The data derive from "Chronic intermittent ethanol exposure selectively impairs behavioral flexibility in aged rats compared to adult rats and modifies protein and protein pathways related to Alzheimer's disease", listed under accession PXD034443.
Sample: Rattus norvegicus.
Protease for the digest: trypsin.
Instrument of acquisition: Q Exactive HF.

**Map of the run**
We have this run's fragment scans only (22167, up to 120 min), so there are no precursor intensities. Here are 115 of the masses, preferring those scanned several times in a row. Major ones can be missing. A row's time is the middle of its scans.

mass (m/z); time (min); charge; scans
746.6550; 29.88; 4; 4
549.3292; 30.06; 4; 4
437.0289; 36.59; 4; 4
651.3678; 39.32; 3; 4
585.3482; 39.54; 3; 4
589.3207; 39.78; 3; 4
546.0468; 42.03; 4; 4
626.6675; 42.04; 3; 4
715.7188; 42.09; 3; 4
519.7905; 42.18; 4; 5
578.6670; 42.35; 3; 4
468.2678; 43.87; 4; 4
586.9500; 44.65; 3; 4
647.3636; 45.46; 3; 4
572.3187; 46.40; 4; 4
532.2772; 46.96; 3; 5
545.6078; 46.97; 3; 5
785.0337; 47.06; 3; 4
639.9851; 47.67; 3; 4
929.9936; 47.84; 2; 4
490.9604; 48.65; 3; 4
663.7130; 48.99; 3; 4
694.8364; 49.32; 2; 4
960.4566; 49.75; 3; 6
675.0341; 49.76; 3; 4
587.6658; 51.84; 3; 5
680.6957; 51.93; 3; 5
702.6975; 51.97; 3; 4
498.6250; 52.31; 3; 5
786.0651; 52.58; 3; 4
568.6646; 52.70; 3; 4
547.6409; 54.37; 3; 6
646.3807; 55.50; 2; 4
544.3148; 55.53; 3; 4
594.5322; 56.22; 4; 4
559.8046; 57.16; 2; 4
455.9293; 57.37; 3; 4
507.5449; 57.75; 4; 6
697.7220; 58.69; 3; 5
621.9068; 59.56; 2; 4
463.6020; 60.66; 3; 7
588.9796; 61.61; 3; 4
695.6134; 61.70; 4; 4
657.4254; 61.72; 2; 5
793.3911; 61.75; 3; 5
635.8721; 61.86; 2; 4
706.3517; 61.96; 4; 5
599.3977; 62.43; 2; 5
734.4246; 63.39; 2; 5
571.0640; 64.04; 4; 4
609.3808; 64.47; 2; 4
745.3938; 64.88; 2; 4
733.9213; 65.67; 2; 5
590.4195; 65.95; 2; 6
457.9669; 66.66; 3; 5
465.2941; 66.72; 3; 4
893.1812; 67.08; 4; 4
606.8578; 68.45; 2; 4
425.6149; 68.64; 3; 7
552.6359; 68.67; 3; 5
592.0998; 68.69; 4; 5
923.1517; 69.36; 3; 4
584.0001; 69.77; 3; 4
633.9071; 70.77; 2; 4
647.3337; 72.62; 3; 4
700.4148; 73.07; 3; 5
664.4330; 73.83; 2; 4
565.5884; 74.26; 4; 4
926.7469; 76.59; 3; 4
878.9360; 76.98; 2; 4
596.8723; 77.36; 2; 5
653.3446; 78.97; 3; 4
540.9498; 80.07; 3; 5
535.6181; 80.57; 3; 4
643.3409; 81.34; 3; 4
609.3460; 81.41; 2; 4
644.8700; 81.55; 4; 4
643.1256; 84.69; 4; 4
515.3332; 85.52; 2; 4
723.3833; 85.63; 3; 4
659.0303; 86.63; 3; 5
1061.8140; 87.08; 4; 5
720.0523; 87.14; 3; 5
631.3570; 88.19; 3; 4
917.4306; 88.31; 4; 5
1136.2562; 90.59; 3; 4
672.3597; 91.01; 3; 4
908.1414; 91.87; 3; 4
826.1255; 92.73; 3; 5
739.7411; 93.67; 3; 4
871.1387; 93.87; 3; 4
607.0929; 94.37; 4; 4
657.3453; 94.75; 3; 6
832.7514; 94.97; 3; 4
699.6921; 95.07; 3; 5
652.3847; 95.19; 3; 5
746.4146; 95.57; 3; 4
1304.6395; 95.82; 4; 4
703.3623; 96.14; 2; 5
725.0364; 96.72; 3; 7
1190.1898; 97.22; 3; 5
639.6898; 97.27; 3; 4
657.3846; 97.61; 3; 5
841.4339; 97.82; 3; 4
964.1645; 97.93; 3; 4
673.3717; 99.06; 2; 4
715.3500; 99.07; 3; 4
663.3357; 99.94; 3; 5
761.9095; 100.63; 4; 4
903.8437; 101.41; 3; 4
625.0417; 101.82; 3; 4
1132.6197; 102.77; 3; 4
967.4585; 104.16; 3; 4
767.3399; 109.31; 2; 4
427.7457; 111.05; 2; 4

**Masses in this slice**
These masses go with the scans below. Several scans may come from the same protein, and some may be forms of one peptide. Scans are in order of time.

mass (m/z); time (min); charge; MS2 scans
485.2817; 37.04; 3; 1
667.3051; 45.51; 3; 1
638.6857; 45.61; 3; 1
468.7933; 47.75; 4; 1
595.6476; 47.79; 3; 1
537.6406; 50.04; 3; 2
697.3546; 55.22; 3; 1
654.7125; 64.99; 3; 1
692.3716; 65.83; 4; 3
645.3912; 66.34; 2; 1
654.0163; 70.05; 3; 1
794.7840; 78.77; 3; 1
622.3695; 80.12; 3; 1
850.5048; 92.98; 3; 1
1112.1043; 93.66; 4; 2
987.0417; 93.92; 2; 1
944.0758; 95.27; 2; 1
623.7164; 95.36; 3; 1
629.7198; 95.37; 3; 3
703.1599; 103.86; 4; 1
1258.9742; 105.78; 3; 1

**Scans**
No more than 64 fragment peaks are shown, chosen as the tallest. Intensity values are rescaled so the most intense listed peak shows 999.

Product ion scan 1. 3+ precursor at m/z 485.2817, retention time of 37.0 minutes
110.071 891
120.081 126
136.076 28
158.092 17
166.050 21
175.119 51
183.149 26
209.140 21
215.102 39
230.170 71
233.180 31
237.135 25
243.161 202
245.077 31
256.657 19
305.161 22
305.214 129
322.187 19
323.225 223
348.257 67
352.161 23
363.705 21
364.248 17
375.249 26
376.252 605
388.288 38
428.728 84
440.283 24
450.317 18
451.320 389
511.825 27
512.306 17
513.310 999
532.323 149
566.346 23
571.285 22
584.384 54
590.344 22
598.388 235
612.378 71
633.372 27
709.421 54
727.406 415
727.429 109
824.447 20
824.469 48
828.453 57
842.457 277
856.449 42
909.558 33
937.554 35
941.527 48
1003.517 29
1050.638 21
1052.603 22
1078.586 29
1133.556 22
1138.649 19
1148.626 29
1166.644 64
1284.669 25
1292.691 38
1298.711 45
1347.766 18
Labelled peaks: 110.071 (imm H) | 120.081 (imm F) | 209.140 (internal HV-CO) | 215.102 (internal VD) | 237.135 (internal HV) | 245.077 (internal DE) | 305.214 (tag ion) | 348.257 (a1) | 352.161 (internal HVD) | 376.252 (b1) | 428.728 (b5^2+) | 451.320 (y1) | 513.310 (b2) | 584.384 (a3) | 598.388 (y2) | 612.378 (b3) | 709.421 (y3-H2O) | 727.406 (b4) | 727.429 (y3) | 824.447 (y4-H2O) | 828.453 (a5) | 842.457 (y4) | 856.449 (b5) | 941.527 (y5) | 1003.517 (b6) | 1078.586 (y6)
Likeliest peptide: [TMTpro]-AHVDEFK[TMTpro] - 99%

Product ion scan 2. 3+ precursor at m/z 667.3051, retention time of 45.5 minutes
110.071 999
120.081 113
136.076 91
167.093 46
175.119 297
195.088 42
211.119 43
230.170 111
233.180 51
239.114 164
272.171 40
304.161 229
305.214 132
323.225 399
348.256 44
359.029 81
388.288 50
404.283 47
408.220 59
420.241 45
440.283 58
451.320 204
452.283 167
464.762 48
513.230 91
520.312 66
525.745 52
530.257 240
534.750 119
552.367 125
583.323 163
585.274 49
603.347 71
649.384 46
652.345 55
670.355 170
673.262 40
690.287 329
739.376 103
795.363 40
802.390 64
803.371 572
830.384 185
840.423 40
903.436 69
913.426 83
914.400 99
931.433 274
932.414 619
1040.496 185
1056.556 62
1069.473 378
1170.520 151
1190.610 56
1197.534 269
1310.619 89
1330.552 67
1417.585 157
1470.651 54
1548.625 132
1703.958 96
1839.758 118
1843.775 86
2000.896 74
Labelled peaks: 110.071 (imm H) | 120.081 (imm F) | 175.119 (y1) | 211.119 (internal TH-CO) | 239.114 (internal TH) | 304.161 (y2) | 305.214 (tag ion) | 452.283 (b1) | 513.230 (y4-NH3) | 525.745 (b6-H2O^2+) | 530.257 (y4) | 534.750 (b6^2+) | 583.323 (b2) | 652.345 (b3-H2O) | 670.355 (b3) | 673.262 (y5-NH3) | 690.287 (y5) | 802.390 (a4) | 803.371 (y6) | 830.384 (b4) | 903.436 (a5) | 913.426 (b5-H2O) | 914.400 (y7-H2O) | 931.433 (b5) | 932.414 (y7) | 1069.473 (y8) | 1170.520 (y9) | 1197.534 (b7) | 1310.619 (b8) | 1330.552 (y10) | 1417.585 (y11) | 1470.651 (b9) | 1548.625 (y12)
Likeliest peptide: [TMTpro]-FMSC[Carbamidomethyl]THELC[Carbamidomethyl]PEER - 99%

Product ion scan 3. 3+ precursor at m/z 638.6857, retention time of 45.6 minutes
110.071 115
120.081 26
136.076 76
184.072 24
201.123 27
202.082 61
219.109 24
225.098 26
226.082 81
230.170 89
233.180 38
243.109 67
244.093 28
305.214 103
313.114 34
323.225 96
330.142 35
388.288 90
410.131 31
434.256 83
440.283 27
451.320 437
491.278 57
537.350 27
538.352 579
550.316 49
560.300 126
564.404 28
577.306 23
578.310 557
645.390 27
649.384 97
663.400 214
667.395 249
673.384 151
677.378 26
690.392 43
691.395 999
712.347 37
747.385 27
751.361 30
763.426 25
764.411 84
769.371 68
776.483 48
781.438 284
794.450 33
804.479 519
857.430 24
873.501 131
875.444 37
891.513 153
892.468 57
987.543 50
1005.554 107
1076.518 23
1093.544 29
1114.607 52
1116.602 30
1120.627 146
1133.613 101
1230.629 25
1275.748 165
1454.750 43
Labelled peaks: 184.072 (internal SN-H2O) | 201.123 (internal SI) | 202.082 (internal SN) | 226.082 (internal NE-H2O) | 243.109 (internal NQ) | 244.093 (internal NE) | 305.214 (tag ion) | 330.142 (internal SNQ) | 434.256 (b1) | 451.320 (y1) | 491.278 (b2) | 538.352 (y2) | 550.316 (a3) | 560.300 (b3-H2O) | 578.310 (b3) | 649.384 (y3-H2O) | 663.400 (a4) | 667.395 (y3) | 673.384 (b4-H2O) | 691.395 (b4) | 763.426 (y4-H2O) | 764.411 (y4-NH3) | 776.483 (a5) | 781.438 (y4) | 804.479 (b5) | 873.501 (b6-H2O) | 891.513 (b6) | 892.468 (y5-NH3) | 987.543 (b7-H2O) | 1005.554 (b7) | 1093.544 (y7-NH3) | 1133.613 (b8) | 1230.629 (b9-NH3)
Likeliest peptide: [TMTpro]-EGSILSNQNESK[TMTpro] - 99%

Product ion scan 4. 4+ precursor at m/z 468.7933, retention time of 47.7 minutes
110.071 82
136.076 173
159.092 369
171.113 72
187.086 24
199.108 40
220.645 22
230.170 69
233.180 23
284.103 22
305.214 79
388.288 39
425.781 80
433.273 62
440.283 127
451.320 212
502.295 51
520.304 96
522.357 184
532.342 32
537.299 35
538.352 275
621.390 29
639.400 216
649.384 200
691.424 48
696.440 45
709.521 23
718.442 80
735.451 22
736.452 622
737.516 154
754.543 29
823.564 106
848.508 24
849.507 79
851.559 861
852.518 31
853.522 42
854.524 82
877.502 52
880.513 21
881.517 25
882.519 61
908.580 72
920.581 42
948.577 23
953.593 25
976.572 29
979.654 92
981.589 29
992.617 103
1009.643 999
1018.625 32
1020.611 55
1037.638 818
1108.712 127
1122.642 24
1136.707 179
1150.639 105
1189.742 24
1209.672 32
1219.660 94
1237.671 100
Labelled peaks: 159.092 (imm W) | 171.113 (internal PT-CO) | 199.108 (internal PT) | 305.214 (tag ion) | 451.320 (y1) | 502.295 (y6-H2O^2+) | 538.352 (y2) | 621.390 (y3-H2O) | 639.400 (y3) | 709.521 (a1) | 718.442 (y4-H2O) | 736.452 (y4) | 737.516 (b1) | 823.564 (a2) | 851.559 (b2) | 1009.643 (a3) | 1020.611 (b3-NH3) | 1037.638 (b3) | 1108.712 (a4) | 1136.707 (b4)
Likeliest peptide: [TMTpro]-K[TMTpro]NWVPTSK[TMTpro] - 99%

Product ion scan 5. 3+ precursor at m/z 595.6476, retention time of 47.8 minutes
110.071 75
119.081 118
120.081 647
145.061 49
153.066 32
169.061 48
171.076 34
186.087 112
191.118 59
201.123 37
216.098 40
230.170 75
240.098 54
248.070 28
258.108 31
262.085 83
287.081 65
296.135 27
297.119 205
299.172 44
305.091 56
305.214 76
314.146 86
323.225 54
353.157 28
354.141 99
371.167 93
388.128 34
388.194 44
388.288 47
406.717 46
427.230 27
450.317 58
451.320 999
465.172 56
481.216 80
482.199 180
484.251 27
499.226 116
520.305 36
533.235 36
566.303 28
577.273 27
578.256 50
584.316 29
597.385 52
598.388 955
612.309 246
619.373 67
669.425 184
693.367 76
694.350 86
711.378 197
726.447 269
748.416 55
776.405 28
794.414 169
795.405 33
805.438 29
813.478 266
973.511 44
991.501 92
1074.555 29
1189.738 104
Labelled peaks: 120.081 (imm F) | 145.061 (internal SG) | 169.061 (b2-NH3) | 186.087 (b2) | 201.123 (internal VT) | 216.098 (internal SGA) | 248.070 (internal C[Carbamidomethyl]S) | 262.085 (internal TC[Carbamidomethyl]) | 287.081 (internal C[Carbamidomethyl]SG-H2O) | 296.135 (b3-H2O) | 297.119 (b3-NH3) | 299.172 (internal GQL) | 305.091 (internal C[Carbamidomethyl]SG) | 305.214 (tag ion) | 314.146 (b3) | 353.157 (b4-H2O) | 354.141 (b4-NH3) | 371.167 (b4) | 427.230 (internal QGQL) | 451.320 (y1) | 481.216 (b5-H2O) | 482.199 (b5-NH3) | 499.226 (b5) | 584.316 (a6) | 598.388 (y2) | 612.309 (b6) | 669.425 (y3) | 693.367 (b7-H2O) | 694.350 (b7-NH3) | 711.378 (b7) | 726.447 (y4) | 794.414 (b8-H2O) | 795.405 (b8-NH3) | 813.478 (y5) | 973.511 (y6) | 1074.555 (y7)
Likeliest peptide: QGQGQLVTC[Carbamidomethyl]SGAFK[TMTpro] - 99%

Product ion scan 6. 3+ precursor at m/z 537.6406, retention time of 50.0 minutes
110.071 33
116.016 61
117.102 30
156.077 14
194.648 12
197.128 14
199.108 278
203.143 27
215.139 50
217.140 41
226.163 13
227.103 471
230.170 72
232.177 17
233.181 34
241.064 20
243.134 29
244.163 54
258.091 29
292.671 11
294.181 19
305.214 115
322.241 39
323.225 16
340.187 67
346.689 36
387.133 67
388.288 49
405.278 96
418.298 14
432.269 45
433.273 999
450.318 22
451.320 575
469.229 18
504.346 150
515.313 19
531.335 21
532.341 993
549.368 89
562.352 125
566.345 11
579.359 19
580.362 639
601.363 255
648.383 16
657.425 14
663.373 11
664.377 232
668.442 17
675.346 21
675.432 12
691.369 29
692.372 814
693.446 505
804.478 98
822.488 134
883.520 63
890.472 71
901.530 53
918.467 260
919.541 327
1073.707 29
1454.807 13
Labelled peaks: 199.108 (internal PE-CO) | 215.139 (internal EL-CO) | 226.163 (y1^2+) | 227.103 (internal PE) | 243.134 (internal EL) | 258.091 (internal C[Carbamidomethyl]P) | 305.214 (tag ion) | 340.187 (internal PEL) | 387.133 (internal C[Carbamidomethyl]PE) | 405.278 (a1) | 433.273 (b1) | 451.320 (y1) | 469.229 (internal PELE) | 504.346 (a2) | 515.313 (b2-NH3) | 532.341 (b2) | 562.352 (y2-H2O) | 580.362 (y2) | 664.377 (a3) | 675.346 (b3-NH3) | 675.432 (y3-H2O) | 692.372 (b3) | 693.446 (y3) | 804.478 (y4-H2O) | 822.488 (y4) | 890.472 (a5) | 901.530 (y5-H2O) | 918.467 (b5) | 919.541 (y5)
Likeliest peptide: [TMTpro]-QVC[Carbamidomethyl]PELEK[TMTpro] - 99%

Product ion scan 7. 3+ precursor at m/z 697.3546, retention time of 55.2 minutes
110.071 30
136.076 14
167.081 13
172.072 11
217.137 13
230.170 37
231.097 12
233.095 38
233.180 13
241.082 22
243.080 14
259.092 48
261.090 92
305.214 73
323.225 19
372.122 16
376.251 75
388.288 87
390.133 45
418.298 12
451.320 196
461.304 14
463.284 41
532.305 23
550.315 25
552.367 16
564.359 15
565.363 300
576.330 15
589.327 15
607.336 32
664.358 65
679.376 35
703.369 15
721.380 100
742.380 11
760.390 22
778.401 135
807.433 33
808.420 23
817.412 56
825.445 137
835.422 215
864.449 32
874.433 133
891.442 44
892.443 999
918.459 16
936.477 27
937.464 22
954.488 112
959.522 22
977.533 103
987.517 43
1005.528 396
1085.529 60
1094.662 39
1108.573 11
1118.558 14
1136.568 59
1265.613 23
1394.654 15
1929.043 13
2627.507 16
Labelled peaks: 172.072 (internal GGG) | 231.097 (internal EE-CO) | 233.095 (internal ME-CO) | 241.082 (internal EE-H2O) | 243.080 (internal ME-H2O) | 259.092 (internal EE) | 261.090 (internal ME) | 305.214 (tag ion) | 372.122 (internal MEE-H2O) | 376.251 (b1) | 390.133 (internal MEE) | 451.320 (y1) | 463.284 (b2) | 532.305 (b3-H2O) | 550.315 (b3) | 565.363 (y2) | 589.327 (b4-H2O) | 607.336 (b4) | 664.358 (b5) | 679.376 (y3-NH3) | 703.369 (b6-H2O) | 721.380 (b6) | 760.390 (b7-H2O) | 778.401 (b7) | 807.433 (y4-H2O) | 808.420 (y4-NH3) | 817.412 (b8-H2O) | 825.445 (y4) | 835.422 (b8) | 864.449 (a9) | 874.433 (b9-H2O) | 892.443 (b9) | 936.477 (y5-H2O) | 937.464 (y5-NH3) | 954.488 (y5) | 977.533 (a10) | 987.517 (b10-H2O) | 1005.528 (b10) | 1085.529 (y6) | 1108.573 (a11) | 1118.558 (b11-H2O) | 1136.568 (b11) | 1265.613 (b12) | 1394.654 (b13)
Likeliest peptide: [TMTpro]-ASSGGGGGGLMEEMNK[TMTpro] - 99%

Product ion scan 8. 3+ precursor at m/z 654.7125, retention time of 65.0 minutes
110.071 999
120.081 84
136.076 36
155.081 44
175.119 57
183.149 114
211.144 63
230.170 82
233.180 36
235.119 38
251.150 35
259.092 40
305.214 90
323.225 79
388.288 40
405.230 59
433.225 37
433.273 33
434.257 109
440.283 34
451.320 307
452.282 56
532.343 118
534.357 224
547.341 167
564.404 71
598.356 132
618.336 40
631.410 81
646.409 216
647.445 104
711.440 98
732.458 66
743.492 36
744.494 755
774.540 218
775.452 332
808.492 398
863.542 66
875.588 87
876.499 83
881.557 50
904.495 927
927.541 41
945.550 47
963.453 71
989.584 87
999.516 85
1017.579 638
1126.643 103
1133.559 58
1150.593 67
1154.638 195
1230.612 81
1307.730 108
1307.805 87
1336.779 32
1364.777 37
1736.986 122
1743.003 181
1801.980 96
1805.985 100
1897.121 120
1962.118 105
Labelled peaks: 110.071 (imm H) | 183.149 (internal PL-CO) | 211.144 (internal PL) | 235.119 (internal HP) | 251.150 (internal LH) | 259.092 (internal EE) | 305.214 (tag ion) | 434.257 (b1) | 451.320 (y1) | 534.357 (y2-CH4SO) | 547.341 (b2) | 598.356 (y2) | 646.409 (b3) | 647.445 (y3-CH4SO) | 711.440 (y3) | 744.494 (y4-CH4SO) | 775.452 (b4) | 808.492 (y4) | 876.499 (a5) | 881.557 (y5-CH4SO) | 904.495 (b5) | 945.550 (y5) | 989.584 (a6) | 1017.579 (b6) | 1126.643 (a7) | 1154.638 (b7) | 1336.779 (a9) | 1364.777 (b9) | 1962.118 (p)
Likeliest peptide: [TMTpro]-ELVEELHPLM[Oxidation]K[TMTpro] - 99%

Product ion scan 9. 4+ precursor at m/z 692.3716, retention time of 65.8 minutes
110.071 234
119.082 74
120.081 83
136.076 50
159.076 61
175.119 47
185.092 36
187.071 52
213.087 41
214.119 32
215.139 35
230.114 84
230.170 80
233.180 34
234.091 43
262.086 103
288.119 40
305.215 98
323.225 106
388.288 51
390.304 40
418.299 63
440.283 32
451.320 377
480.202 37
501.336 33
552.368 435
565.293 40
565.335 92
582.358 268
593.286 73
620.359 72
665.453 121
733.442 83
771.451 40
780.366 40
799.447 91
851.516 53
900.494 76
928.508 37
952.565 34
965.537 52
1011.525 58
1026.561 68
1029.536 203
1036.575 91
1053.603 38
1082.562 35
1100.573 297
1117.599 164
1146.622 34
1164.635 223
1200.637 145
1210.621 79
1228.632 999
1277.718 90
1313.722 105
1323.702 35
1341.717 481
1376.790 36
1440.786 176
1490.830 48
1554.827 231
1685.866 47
Labelled peaks: 110.071 (imm H) | 159.076 (internal TG) | 187.071 (internal GE) | 214.119 (internal VN) | 215.139 (internal LT) | 288.119 (internal ETG) | 305.215 (tag ion) | 390.304 (a1) | 418.299 (b1) | 451.320 (y1) | 501.336 (b2-CH4SO) | 552.368 (y2) | 565.335 (b2) | 665.453 (y3) | 771.451 (a4) | 799.447 (b4) | 851.516 (y5) | 900.494 (b5) | 952.565 (y6) | 965.537 (b6-CH4SO) | 1011.525 (b6-H2O) | 1029.536 (b6) | 1036.575 (b7-CH4SO) | 1082.562 (b7-H2O) | 1100.573 (b7) | 1164.635 (b8-CH4SO) | 1200.637 (a8) | 1210.621 (b8-H2O) | 1228.632 (b8) | 1277.718 (b9-CH4SO) | 1313.722 (a9) | 1323.702 (b9-H2O) | 1341.717 (b9) | 1376.790 (b10-CH4SO) | 1440.786 (b10) | 1490.830 (b11-CH4SO) | 1554.827 (b11) | 1685.866 (b12)
Likeliest peptide: [TMTpro]-IM[Oxidation]PHTEAQIVNMETGELTK[TMTpro] - 99%

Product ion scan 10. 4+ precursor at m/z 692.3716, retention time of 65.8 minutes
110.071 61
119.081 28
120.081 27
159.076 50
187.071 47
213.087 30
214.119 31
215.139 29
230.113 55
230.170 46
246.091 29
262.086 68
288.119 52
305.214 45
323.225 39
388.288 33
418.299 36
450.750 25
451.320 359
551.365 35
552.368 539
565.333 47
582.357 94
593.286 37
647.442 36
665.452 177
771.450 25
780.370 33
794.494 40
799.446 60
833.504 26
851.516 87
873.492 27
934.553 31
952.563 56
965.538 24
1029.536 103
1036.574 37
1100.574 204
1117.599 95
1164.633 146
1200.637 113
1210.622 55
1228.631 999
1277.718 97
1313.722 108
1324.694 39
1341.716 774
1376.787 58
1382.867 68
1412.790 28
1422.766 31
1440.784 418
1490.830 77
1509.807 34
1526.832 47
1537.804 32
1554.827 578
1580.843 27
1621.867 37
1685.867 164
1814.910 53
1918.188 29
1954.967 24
The same precursor as scan 9 and at about the same time. Shared peaks include scan 9's b10, b11, b12, y1, y2, y3, y5 and y6.
Labelled peaks: 110.071 (imm H) | 159.076 (internal TG) | 187.071 (internal GE) | 214.119 (internal VN) | 215.139 (internal LT) | 246.091 (internal NM) | 288.119 (internal ETG) | 305.214 (tag ion) | 418.299 (b1) | 450.750 (b5^2+) | 451.320 (y1) | 552.368 (y2) | 565.333 (b2) | 647.442 (y3-H2O) | 665.452 (y3) | 771.450 (a4) | 794.494 (y4) | 799.446 (b4) | 833.504 (y5-H2O) | 851.516 (y5) | 934.553 (y6-H2O) | 952.563 (y6) | 965.538 (b6-CH4SO) | 1029.536 (b6) | 1036.574 (b7-CH4SO) | 1100.574 (b7) | 1164.633 (b8-CH4SO) | 1200.637 (a8) | 1210.622 (b8-H2O) | 1228.631 (b8) | 1277.718 (b9-CH4SO) | 1313.722 (a9) | 1324.694 (b9-NH3) | 1341.716 (b9) | 1376.787 (b10-CH4SO) | 1412.790 (a10) | 1422.766 (b10-H2O) | 1440.784 (b10) | 1490.830 (b11-CH4SO) | 1526.832 (a11) | 1537.804 (b11-NH3) | 1554.827 (b11) | 1621.867 (b12-CH4SO) | 1685.867 (b12) | 1814.910 (b13) | 1954.967 (b15-H2O)
Likeliest peptide: [TMTpro]-IM[Oxidation]PHTEAQIVNMETGELTK[TMTpro] - 99%

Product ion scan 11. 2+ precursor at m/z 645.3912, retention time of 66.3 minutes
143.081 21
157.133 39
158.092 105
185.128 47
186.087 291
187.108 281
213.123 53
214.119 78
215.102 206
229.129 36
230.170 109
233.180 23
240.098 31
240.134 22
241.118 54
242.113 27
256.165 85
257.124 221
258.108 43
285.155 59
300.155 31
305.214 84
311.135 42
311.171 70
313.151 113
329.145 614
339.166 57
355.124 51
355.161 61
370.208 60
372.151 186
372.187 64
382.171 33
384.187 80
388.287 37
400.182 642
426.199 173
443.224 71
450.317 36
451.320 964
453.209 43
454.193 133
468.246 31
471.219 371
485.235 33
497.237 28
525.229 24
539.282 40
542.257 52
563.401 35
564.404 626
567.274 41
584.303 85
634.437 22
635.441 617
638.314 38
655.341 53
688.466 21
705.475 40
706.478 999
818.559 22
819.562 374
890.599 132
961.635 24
Labelled peaks: 143.081 (internal AA) | 157.133 (internal AI-CO) | 158.092 (internal NA-CO) | 185.128 (internal AI) | 186.087 (internal NA) | 187.108 (a2) | 214.119 (internal VN) | 215.102 (b2) | 256.165 (internal AAI) | 257.124 (internal NAA) | 285.155 (internal VNA) | 305.214 (tag ion) | 311.135 (b3-H2O) | 329.145 (b3) | 370.208 (internal NAAI) | 372.187 (a4) | 382.171 (b4-H2O) | 400.182 (b4) | 443.224 (a5) | 451.320 (y1) | 453.209 (b5-H2O) | 454.193 (b5-NH3) | 471.219 (b5) | 564.404 (y2) | 567.274 (b6-NH3) | 584.303 (b6) | 635.441 (y3) | 638.314 (b7-NH3) | 655.341 (b7) | 688.466 (y4-H2O) | 706.478 (y4) | 819.562 (y5) | 890.599 (y6) | 961.635 (y7)
Likeliest peptide: DVNAAIAAIK[TMTpro] - 99%

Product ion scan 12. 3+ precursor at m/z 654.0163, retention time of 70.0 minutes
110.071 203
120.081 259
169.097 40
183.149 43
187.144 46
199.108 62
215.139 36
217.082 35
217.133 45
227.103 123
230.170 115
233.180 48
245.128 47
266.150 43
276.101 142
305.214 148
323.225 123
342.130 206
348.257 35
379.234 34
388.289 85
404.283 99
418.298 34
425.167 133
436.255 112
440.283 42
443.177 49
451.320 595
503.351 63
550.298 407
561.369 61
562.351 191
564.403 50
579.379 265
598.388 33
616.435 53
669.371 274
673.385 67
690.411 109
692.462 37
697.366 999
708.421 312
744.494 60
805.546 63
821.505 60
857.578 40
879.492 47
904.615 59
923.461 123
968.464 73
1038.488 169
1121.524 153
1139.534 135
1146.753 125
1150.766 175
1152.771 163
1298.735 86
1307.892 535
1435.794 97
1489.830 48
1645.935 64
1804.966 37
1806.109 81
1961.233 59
Labelled peaks: 120.081 (imm F) | 187.144 (internal TL-CO) | 199.108 (internal PE-CO) | 215.139 (internal TL) | 217.082 (internal DT) | 217.133 (internal FP-CO) | 227.103 (internal PE) | 245.128 (internal FP) | 305.214 (tag ion) | 342.130 (internal PED) | 436.255 (b1) | 443.177 (internal PEDT) | 451.320 (y1) | 550.298 (b2) | 561.369 (y2-H2O) | 562.351 (y2-NH3) | 579.379 (y2) | 669.371 (a3) | 690.411 (y3-H2O) | 697.366 (b3) | 708.421 (y3) | 821.505 (y4) | 923.461 (b5) | 1038.488 (b6) | 1121.524 (b7-H2O) | 1139.534 (b7)
Likeliest peptide: [TMTpro]-MNFPEDTLEQK[TMTpro] - 99%

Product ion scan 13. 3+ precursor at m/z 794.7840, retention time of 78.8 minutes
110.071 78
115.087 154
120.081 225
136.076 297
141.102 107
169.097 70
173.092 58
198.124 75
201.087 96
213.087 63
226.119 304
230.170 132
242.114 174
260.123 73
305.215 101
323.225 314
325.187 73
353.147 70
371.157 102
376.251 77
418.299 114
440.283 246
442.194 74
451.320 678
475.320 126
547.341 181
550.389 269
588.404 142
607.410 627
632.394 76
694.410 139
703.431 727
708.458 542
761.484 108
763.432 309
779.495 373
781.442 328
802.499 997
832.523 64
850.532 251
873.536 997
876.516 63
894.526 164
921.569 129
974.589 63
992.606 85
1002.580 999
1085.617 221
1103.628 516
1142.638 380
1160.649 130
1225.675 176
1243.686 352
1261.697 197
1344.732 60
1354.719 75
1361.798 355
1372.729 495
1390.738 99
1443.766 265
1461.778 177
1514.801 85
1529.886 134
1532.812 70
Labelled peaks: 173.092 (internal AT) | 201.087 (internal AE) | 242.114 (internal TGT-H2O) | 260.123 (internal TGT) | 305.215 (tag ion) | 376.251 (b1) | 451.320 (y1) | 475.320 (b2) | 550.389 (y2) | 588.404 (b3) | 607.410 (y3) | 703.431 (b4) | 708.458 (y4) | 761.484 (y5-H2O) | 779.495 (y5) | 802.499 (b5) | 832.523 (y6-H2O) | 850.532 (y6) | 873.536 (b6) | 921.569 (y7) | 974.589 (y8-H2O) | 992.606 (y8) | 1002.580 (b7) | 1085.617 (b8-H2O) | 1103.628 (b8) | 1142.638 (b9-H2O) | 1160.649 (b9) | 1243.686 (b10-H2O) | 1261.697 (b10) | 1372.729 (b11-H2O) | 1390.738 (b11) | 1443.766 (b12-H2O) | 1461.778 (b12) | 1514.801 (b13-H2O) | 1532.812 (b13)
Likeliest peptide: [TMTpro]-AVLDVAETGTEAAAATGVK[TMTpro] - 99%

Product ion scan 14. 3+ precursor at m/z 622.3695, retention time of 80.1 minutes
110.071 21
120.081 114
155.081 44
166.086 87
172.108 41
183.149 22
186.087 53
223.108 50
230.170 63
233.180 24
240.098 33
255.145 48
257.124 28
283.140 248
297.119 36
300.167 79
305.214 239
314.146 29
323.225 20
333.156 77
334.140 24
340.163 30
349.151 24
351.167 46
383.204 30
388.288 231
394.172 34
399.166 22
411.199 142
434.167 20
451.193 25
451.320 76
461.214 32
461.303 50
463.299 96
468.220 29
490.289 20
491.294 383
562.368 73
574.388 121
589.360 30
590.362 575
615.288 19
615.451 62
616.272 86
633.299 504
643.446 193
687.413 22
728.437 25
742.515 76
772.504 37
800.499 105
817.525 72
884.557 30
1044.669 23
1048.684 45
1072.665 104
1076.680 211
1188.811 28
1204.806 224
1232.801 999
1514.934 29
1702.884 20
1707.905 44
Labelled peaks: 120.081 (imm F) | 155.081 (internal PG) | 166.086 (y1) | 186.087 (internal GQ) | 223.108 (y2) | 257.124 (internal QQ) | 283.140 (internal PGQ) | 305.214 (tag ion) | 314.146 (internal GQQ) | 333.156 (y3-H2O) | 334.140 (y3-NH3) | 351.167 (y3) | 411.199 (internal PGQQ) | 461.214 (y4-H2O) | 463.299 (a1) | 468.220 (internal PGQQG) | 491.294 (b1) | 562.368 (a2) | 590.362 (b2) | 616.272 (y6-NH3) | 633.299 (y6) | 643.446 (internal PIK[TMTpro]) | 687.413 (b3) | 742.515 (internal VPIK[TMTpro]) | 772.504 (a4) | 800.499 (b4) | 1204.806 (a5) | 1232.801 (b5) | 1514.934 (b8)
Likeliest peptide: [TMTpro]-WVPIK[TMTpro]PGQQGF - 99%

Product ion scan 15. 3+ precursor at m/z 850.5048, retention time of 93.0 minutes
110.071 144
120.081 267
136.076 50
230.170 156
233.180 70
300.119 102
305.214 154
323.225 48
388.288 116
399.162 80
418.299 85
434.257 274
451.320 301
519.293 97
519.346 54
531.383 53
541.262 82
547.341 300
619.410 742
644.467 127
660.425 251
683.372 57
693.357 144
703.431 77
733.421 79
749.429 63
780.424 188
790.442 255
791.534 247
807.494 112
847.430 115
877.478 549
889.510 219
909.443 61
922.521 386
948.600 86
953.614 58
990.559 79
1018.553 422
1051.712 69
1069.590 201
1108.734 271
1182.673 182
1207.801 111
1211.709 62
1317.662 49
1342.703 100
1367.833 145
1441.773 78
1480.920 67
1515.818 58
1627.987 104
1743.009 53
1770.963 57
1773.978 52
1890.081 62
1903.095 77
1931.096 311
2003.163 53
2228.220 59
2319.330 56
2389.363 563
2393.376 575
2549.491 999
Labelled peaks: 120.081 (imm F) | 305.214 (tag ion) | 434.257 (b1) | 451.320 (y1) | 519.346 (a2) | 547.341 (b2) | 619.410 (y3) | 660.425 (b3) | 749.429 (internal C[Carbamidomethyl]VGK[TMTpro]) | 807.494 (b4) | 922.521 (b5) | 1051.712 (y4) | 1069.590 (b6) | 1108.734 (y5) | 1182.673 (b7) | 1207.801 (y6) | 1342.703 (b8) | 1367.833 (y7) | 1441.773 (b9) | 1480.920 (y8) | 1627.987 (y9) | 1743.009 (y10) | 1890.081 (y11) | 1903.095 (a11) | 1931.096 (b11) | 2003.163 (y12) | 2549.491 (p)
Likeliest peptide: [TMTpro]-EIIFDFLC[Carbamidomethyl]VGK[TMTpro]PAK[TMTpro] - 99%

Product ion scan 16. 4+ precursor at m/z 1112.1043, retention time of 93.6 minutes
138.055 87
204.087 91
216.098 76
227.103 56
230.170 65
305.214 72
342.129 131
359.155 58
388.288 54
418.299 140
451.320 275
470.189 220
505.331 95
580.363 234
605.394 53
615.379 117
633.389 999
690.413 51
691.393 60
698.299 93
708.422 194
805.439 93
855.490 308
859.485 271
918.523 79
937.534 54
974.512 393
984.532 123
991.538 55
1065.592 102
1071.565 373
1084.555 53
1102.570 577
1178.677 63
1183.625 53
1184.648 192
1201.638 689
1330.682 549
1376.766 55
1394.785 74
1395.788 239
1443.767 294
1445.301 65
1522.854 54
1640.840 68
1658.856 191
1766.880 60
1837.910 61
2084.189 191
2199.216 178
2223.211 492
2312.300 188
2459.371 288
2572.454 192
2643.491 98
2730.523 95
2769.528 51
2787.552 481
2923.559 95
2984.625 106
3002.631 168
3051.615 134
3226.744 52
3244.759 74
Labelled peaks: 216.098 (internal SQ) | 227.103 (internal PE) | 305.214 (tag ion) | 342.129 (internal PED) | 418.299 (b1) | 451.320 (y1) | 470.189 (internal QPED) | 505.331 (b2) | 580.363 (y2) | 605.394 (a3) | 615.379 (b3-H2O) | 633.389 (b3) | 690.413 (y3-H2O) | 691.393 (y3-NH3) | 698.299 (internal PEDQVE) | 708.422 (y3) | 805.439 (internal DK[TMTpro]EQ) | 855.490 (y4) | 859.485 (b5) | 974.512 (b6) | 984.532 (y5) | 1071.565 (y6) | 1084.555 (b7-H2O) | 1102.570 (b7) | 1183.625 (b8-H2O) | 1184.648 (y7) | 1201.638 (b8) | 1330.682 (b9) | 1376.766 (y9-H2O) | 1394.785 (y9) | 1443.767 (b10) | 1522.854 (y10) | 1640.840 (b12-H2O) | 1658.856 (b12) | 2084.189 (y12) | 2199.216 (y13) | 2223.211 (p^2+) | 2312.300 (y14) | 2459.371 (y15) | 2572.454 (y16) | 2643.491 (y17) | 2730.523 (y18) | 2769.528 (y19-H2O) | 2787.552 (y19) | 2923.559 (b21) | 2984.625 (y21-H2O) | 3002.631 (y21) | 3051.615 (b22) | 3226.744 (y23-H2O) | 3244.759 (y23)
Likeliest peptide: [TMTpro]-LSQPEDQVEINTGSALFIDK[TMTpro]EQPILSEFQEK[TMTpro] - 99%

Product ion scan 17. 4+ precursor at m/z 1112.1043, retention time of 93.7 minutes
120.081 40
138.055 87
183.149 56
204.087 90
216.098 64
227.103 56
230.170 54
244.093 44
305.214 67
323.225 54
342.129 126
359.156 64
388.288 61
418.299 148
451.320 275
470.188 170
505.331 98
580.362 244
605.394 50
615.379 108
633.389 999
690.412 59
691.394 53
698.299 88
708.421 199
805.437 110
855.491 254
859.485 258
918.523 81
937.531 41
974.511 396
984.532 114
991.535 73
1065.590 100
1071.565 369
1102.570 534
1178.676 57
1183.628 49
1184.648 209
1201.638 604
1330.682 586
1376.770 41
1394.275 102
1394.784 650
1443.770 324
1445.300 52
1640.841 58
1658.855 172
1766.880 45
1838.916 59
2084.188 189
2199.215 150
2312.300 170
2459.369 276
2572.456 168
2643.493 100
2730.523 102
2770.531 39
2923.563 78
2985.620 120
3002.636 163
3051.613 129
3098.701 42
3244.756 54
Same precursor as scan 16 and at about the same time. The peaks in common include that scan's y13, y14, y15, y16, y17, y18, y21 and y23.
Labelled peaks: 120.081 (imm F) | 216.098 (internal SQ) | 227.103 (internal PE) | 244.093 (internal DQ) | 305.214 (tag ion) | 342.129 (internal PED) | 418.299 (b1) | 451.320 (y1) | 470.188 (internal QPED) | 505.331 (b2) | 580.362 (y2) | 605.394 (a3) | 615.379 (b3-H2O) | 633.389 (b3) | 690.412 (y3-H2O) | 691.394 (y3-NH3) | 698.299 (internal PEDQVE) | 708.421 (y3) | 805.437 (internal DK[TMTpro]EQ) | 855.491 (y4) | 859.485 (b5) | 974.511 (b6) | 984.532 (y5) | 1071.565 (y6) | 1102.570 (b7) | 1183.628 (b8-H2O) | 1184.648 (y7) | 1201.638 (b8) | 1330.682 (b9) | 1376.770 (y9-H2O) | 1394.275 (y19^2+) | 1394.784 (y9) | 1443.770 (b10) | 1640.841 (b12-H2O) | 1658.855 (b12) | 2084.188 (y12) | 2199.215 (y13) | 2312.300 (y14) | 2459.369 (y15) | 2572.456 (y16) | 2643.493 (y17) | 2730.523 (y18) | 2770.531 (y19-NH3) | 2923.563 (b21) | 2985.620 (y21-NH3) | 3002.636 (y21) | 3051.613 (b22) | 3098.701 (y22-NH3) | 3244.756 (y23)
Likeliest peptide: [TMTpro]-LSQPEDQVEINTGSALFIDK[TMTpro]EQPILSEFQEK[TMTpro] - 99%

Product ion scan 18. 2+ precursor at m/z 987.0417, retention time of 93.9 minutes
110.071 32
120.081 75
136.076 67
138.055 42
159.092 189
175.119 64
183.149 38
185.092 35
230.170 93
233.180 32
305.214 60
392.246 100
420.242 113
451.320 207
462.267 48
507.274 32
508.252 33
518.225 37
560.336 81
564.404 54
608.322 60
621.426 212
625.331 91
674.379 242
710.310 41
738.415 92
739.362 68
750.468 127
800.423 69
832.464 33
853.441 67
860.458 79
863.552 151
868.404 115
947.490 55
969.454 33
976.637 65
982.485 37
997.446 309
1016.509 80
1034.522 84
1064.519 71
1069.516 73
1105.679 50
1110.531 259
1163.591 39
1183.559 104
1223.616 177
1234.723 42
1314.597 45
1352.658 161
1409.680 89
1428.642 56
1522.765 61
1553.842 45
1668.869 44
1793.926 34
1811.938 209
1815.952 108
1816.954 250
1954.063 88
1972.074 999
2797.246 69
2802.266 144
Labelled peaks: 305.214 (tag ion) | 392.246 (a1) | 420.242 (b1) | 451.320 (y1) | 507.274 (b2) | 564.404 (y2) | 608.322 (b3) | 621.426 (y3) | 674.379 (y9-H2O^2+) | 739.362 (b4) | 750.468 (y4) | 863.552 (y5) | 868.404 (b5) | 969.454 (a6) | 976.637 (y6) | 997.446 (b6) | 1105.679 (y7) | 1110.531 (b7) | 1223.616 (b8) | 1234.723 (y8) | 1352.658 (b9) | 1409.680 (b10) | 1522.765 (b11) | 1553.842 (y11)
Likeliest peptide: [TMTpro]-DSTMEEILEGLK[TMTpro] - 99%

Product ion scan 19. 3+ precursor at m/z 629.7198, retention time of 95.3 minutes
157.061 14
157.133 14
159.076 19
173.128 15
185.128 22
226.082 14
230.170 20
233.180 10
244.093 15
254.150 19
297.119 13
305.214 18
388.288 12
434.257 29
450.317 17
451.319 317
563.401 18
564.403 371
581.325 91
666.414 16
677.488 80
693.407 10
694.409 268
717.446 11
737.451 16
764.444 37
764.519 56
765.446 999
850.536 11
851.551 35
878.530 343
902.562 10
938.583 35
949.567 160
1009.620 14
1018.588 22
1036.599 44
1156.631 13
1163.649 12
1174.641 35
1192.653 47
Labelled peaks: 157.133 (internal LA-CO) | 159.076 (internal AS) | 185.128 (internal LA) | 305.214 (tag ion) | 434.257 (b1) | 451.319 (y1) | 564.403 (y2) | 581.325 (b2) | 666.414 (a3) | 677.488 (y3) | 694.409 (b3) | 737.451 (a4) | 764.519 (y4) | 765.446 (b4) | 850.536 (a5) | 851.551 (y5) | 878.530 (b5) | 938.583 (y6) | 949.567 (b6) | 1009.620 (y7) | 1018.588 (b7-H2O) | 1036.599 (b7) | 1192.653 (b9-H2O)
Likeliest peptide: [TMTpro]-EFLALASSSLLK[TMTpro] - 99%

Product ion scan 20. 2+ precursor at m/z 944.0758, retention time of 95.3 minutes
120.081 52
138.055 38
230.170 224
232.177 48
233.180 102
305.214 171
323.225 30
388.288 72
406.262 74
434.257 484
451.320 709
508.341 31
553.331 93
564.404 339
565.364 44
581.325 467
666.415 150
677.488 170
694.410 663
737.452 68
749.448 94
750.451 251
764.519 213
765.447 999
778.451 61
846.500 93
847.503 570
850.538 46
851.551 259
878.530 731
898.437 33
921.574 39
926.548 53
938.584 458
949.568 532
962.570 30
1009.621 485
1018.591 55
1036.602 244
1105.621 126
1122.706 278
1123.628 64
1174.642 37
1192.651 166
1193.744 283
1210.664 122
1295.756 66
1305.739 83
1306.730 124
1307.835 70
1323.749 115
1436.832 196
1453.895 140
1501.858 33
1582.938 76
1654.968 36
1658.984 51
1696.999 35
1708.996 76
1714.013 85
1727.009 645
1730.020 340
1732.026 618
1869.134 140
Same neutral mass as scan 19, at another charge and at about the same time. Recurring here: scan 19's b7, y1, y2, y3, y4, y5, y6 and y7.
Labelled peaks: 120.081 (imm F) | 305.214 (tag ion) | 406.262 (a1) | 434.257 (b1) | 451.320 (y1) | 553.331 (a2) | 564.404 (y2) | 581.325 (b2) | 666.415 (a3) | 677.488 (y3) | 694.410 (b3) | 737.452 (a4) | 764.519 (y4) | 765.447 (b4) | 850.538 (a5) | 851.551 (y5) | 878.530 (b5) | 921.574 (a6) | 938.584 (y6) | 949.568 (b6) | 1009.621 (y7) | 1018.591 (b7-H2O) | 1036.602 (b7) | 1105.621 (b8-H2O) | 1122.706 (y8) | 1123.628 (b8) | 1192.651 (b9-H2O) | 1193.744 (y9) | 1210.664 (b9) | 1295.756 (a10) | 1305.739 (b10-H2O) | 1323.749 (b10) | 1436.832 (b11) | 1453.895 (y11)
Likeliest peptide: [TMTpro]-EFLALASSSLLK[TMTpro] - 99%

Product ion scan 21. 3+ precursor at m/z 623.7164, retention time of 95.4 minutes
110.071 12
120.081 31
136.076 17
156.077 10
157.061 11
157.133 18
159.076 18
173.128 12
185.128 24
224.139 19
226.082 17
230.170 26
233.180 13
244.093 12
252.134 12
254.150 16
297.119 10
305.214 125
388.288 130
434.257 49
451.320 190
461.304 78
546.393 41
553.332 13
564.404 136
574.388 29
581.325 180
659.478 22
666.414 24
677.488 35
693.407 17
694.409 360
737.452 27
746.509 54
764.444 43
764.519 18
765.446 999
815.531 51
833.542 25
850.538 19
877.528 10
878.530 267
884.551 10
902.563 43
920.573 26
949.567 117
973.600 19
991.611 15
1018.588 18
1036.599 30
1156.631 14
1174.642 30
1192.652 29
Compared with scan 20, the neutral mass is about 18.01 Da lighter. Recurring here: scan 20's b4, b5, b6, b7, y1, y2, y3 and y4. Shifted by that mass: that scan's b9 to 1192.652, y5 to 833.542, y6 to 920.573, y7 to 991.611.
Labelled peaks: 120.081 (imm F) | 157.061 (internal SS[Dehydrated]) | 157.133 (internal LA-CO) | 159.076 (internal AS) | 185.128 (internal LA) | 226.082 (internal SS[Dehydrated]S-H2O) | 244.093 (internal SS[Dehydrated]S) | 305.214 (tag ion) | 434.257 (b1) | 451.320 (y1) | 546.393 (y2-H2O) | 553.332 (a2) | 564.404 (y2) | 581.325 (b2) | 659.478 (y3-H2O) | 666.414 (a3) | 677.488 (y3) | 694.409 (b3) | 737.452 (a4) | 746.509 (y4-H2O) | 764.519 (y4) | 765.446 (b4) | 815.531 (y5-H2O) | 833.542 (y5) | 850.538 (a5) | 878.530 (b5) | 902.563 (y6-H2O) | 920.573 (y6) | 949.567 (b6) | 973.600 (y7-H2O) | 991.611 (y7) | 1018.588 (b7-H2O) | 1036.599 (b7) | 1174.642 (b9-H2O) | 1192.652 (b9)
Likeliest peptide: [TMTpro]-EFLALASS[Dehydrated]SLLK[TMTpro] - 55%; [TMTpro]-EFLALASSS[Dehydrated]LLK[TMTpro] - 30%

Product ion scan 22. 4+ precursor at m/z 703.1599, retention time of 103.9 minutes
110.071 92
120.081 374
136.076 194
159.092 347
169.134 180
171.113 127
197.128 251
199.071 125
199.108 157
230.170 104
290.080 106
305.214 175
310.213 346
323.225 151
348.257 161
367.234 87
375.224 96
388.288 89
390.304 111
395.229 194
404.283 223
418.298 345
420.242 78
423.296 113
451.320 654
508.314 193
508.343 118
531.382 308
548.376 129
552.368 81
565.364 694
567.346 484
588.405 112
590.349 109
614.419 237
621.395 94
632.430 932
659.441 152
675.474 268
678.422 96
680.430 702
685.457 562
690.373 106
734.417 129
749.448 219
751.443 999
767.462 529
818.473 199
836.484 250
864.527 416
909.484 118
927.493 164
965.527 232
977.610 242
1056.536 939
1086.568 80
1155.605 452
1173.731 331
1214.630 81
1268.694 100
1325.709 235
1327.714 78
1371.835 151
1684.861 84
Labelled peaks: 136.076 (imm Y) | 159.092 (imm W) | 169.134 (internal PV-CO) | 171.113 (internal IG) | 197.128 (internal PV) | 199.108 (internal PT) | 290.080 (internal C[Carbamidomethyl]E) | 305.214 (tag ion) | 310.213 (internal PVL) | 395.229 (internal PTPV) | 404.283 (b1) | 423.296 (internal PVLI) | 451.320 (y1) | 508.314 (internal PTPVL) | 565.364 (y2) | 567.346 (b2) | 621.395 (internal PTPVLI) | 680.430 (b3) | 734.417 (y3-NH3) | 749.448 (b4-H2O) | 751.443 (y3) | 767.462 (b4) | 864.527 (y4) | 909.484 (b5-H2O) | 927.493 (b5) | 977.610 (y5) | 1056.536 (b6) | 1155.605 (b7) | 1173.731 (y7) | 1268.694 (b8) | 1325.709 (b9) | 1371.835 (y9)
Likeliest peptide: [TMTpro]-VYLSC[Carbamidomethyl]EVIGIPTPVLIWNK[TMTpro] - 99%

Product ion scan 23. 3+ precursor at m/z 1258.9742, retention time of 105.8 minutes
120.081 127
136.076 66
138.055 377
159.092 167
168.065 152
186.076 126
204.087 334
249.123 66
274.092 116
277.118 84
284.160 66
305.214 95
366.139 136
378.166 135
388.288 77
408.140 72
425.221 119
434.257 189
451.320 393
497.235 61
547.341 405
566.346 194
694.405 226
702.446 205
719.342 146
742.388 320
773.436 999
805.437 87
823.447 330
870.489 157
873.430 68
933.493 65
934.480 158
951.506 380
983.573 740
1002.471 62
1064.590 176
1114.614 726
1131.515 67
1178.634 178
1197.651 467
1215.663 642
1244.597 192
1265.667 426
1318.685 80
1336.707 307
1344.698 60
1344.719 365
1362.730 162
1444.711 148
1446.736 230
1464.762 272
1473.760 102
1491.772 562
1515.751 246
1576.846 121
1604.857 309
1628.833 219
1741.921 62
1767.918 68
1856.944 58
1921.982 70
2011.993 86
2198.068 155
Labelled peaks: 120.081 (imm F) | 136.076 (imm Y) | 159.092 (imm W) | 249.123 (internal TF) | 277.118 (internal FE) | 305.214 (tag ion) | 378.166 (internal TFE) | 408.140 (internal YDE) | 434.257 (b1) | 451.320 (y1) | 547.341 (b2) | 566.346 (y2) | 694.405 (y3) | 719.342 (internal PLMTFE) | 773.436 (b4) | 805.437 (y4-H2O) | 823.447 (y4) | 870.489 (b5) | 933.493 (y5-H2O) | 934.480 (y5-NH3) | 951.506 (y5) | 983.573 (b6) | 1064.590 (y6) | 1114.614 (b7) | 1178.634 (y7) | 1197.651 (b8-H2O) | 1215.663 (b8) | 1265.667 (y8) | 1318.685 (y9-H2O) | 1336.707 (y9) | 1344.719 (b9-H2O) | 1362.730 (b9) | 1444.711 (y21-NH3^2+) | 1464.762 (y10) | 1473.760 (b10-H2O) | 1491.772 (b10) | 1604.857 (b11) | 1767.918 (b12) | 2011.993 (b14) | 2198.068 (b15)
Likeliest peptide: [TMTpro]-ELPEPLMTFELYDEWIQASNIQEQDK[TMTpro] - 99%

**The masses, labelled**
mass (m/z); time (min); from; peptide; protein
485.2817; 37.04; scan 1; [TMTpro]-AHVDEFK[TMTpro]; Ugp2
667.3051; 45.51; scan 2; [TMTpro]-FMSC[Carbamidomethyl]THELC[Carbamidomethyl]PEER; Nckap1
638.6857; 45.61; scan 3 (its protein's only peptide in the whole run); [TMTpro]-EGSILSNQNESK[TMTpro]; Dffa (rests on one peptide)
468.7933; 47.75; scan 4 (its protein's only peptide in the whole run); [TMTpro]-K[TMTpro]NWVPTSK[TMTpro]; Homer1 (rests on one peptide)
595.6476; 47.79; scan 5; QGQGQLVTC[Carbamidomethyl]SGAFK[TMTpro]; Ddb1
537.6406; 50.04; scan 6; [TMTpro]-QVC[Carbamidomethyl]PELEK[TMTpro]; Acsf2
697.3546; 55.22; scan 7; [TMTpro]-ASSGGGGGGLMEEMNK[TMTpro]; Evl
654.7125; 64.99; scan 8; [TMTpro]-ELVEELHPLM[Oxidation]K[TMTpro]; Fry
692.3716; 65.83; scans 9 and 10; [TMTpro]-IM[Oxidation]PHTEAQIVNMETGELTK[TMTpro]; Acsf2
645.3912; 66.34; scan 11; DVNAAIAAIK[TMTpro]; Tuba4a
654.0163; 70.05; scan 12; [TMTpro]-MNFPEDTLEQK[TMTpro]; Acsf2
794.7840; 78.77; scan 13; [TMTpro]-AVLDVAETGTEAAAATGVK[TMTpro]; a variant or close relative of Serpina3l
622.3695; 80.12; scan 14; [TMTpro]-WVPIK[TMTpro]PGQQGF; Evl
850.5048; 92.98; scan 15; [TMTpro]-EIIFDFLC[Carbamidomethyl]VGK[TMTpro]PAK[TMTpro]; Fry
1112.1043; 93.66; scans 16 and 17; [TMTpro]-LSQPEDQVEINTGSALFIDK[TMTpro]EQPILSEFQEK[TMTpro]; Serpina3l
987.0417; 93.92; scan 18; [TMTpro]-DSTMEEILEGLK[TMTpro]; Serpina3l
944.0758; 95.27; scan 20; [TMTpro]-EFLALASSSLLK[TMTpro]; Nckap1
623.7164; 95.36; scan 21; [TMTpro]-EFLALASS[Dehydrated]SLLK[TMTpro] (site uncertain); Nckap1
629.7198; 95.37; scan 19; [TMTpro]-EFLALASSSLLK[TMTpro]; Nckap1
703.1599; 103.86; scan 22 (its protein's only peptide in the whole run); [TMTpro]-VYLSC[Carbamidomethyl]EVIGIPTPVLIWNK[TMTpro]; Igfbp7 (rests on one peptide)
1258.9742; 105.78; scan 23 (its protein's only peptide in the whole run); [TMTpro]-ELPEPLMTFELYDEWIQASNIQEQDK[TMTpro]; Arhgap44 (rests on one peptide)

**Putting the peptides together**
- Scans 2, 19, 20 and 21: 2 peptides of Nck-associated protein 1 (Nckap1, P55161). These scans cover residues 576-588 and 1057-1068 of its 1128 residues.
- Scans 6, 9, 10 and 12: 3 peptides of Medium-chain acyl-CoA ligase ACSF2, mitochondrial (Acsf2, Q499N5). These scans cover residues 192-199, 419-429 and 436-454 of its 615 residues.
- Scans 7 and 14: 2 peptides of Ena/VASP-like protein (Evl, O08719). These scans cover residues 29-39 and 262-277 of its 420 residues.
- Scans 8 and 15: 2 peptides of FRY microtubule binding protein (Fry, A0A096MKB4). These scans cover residues 518-531 and 1044-1054 of its 3056 residues.
- Scans 13, 16, 17 and 18: 3 peptides of Serine protease inhibitor A3L (Serpina3l, P05544) or of its close relatives.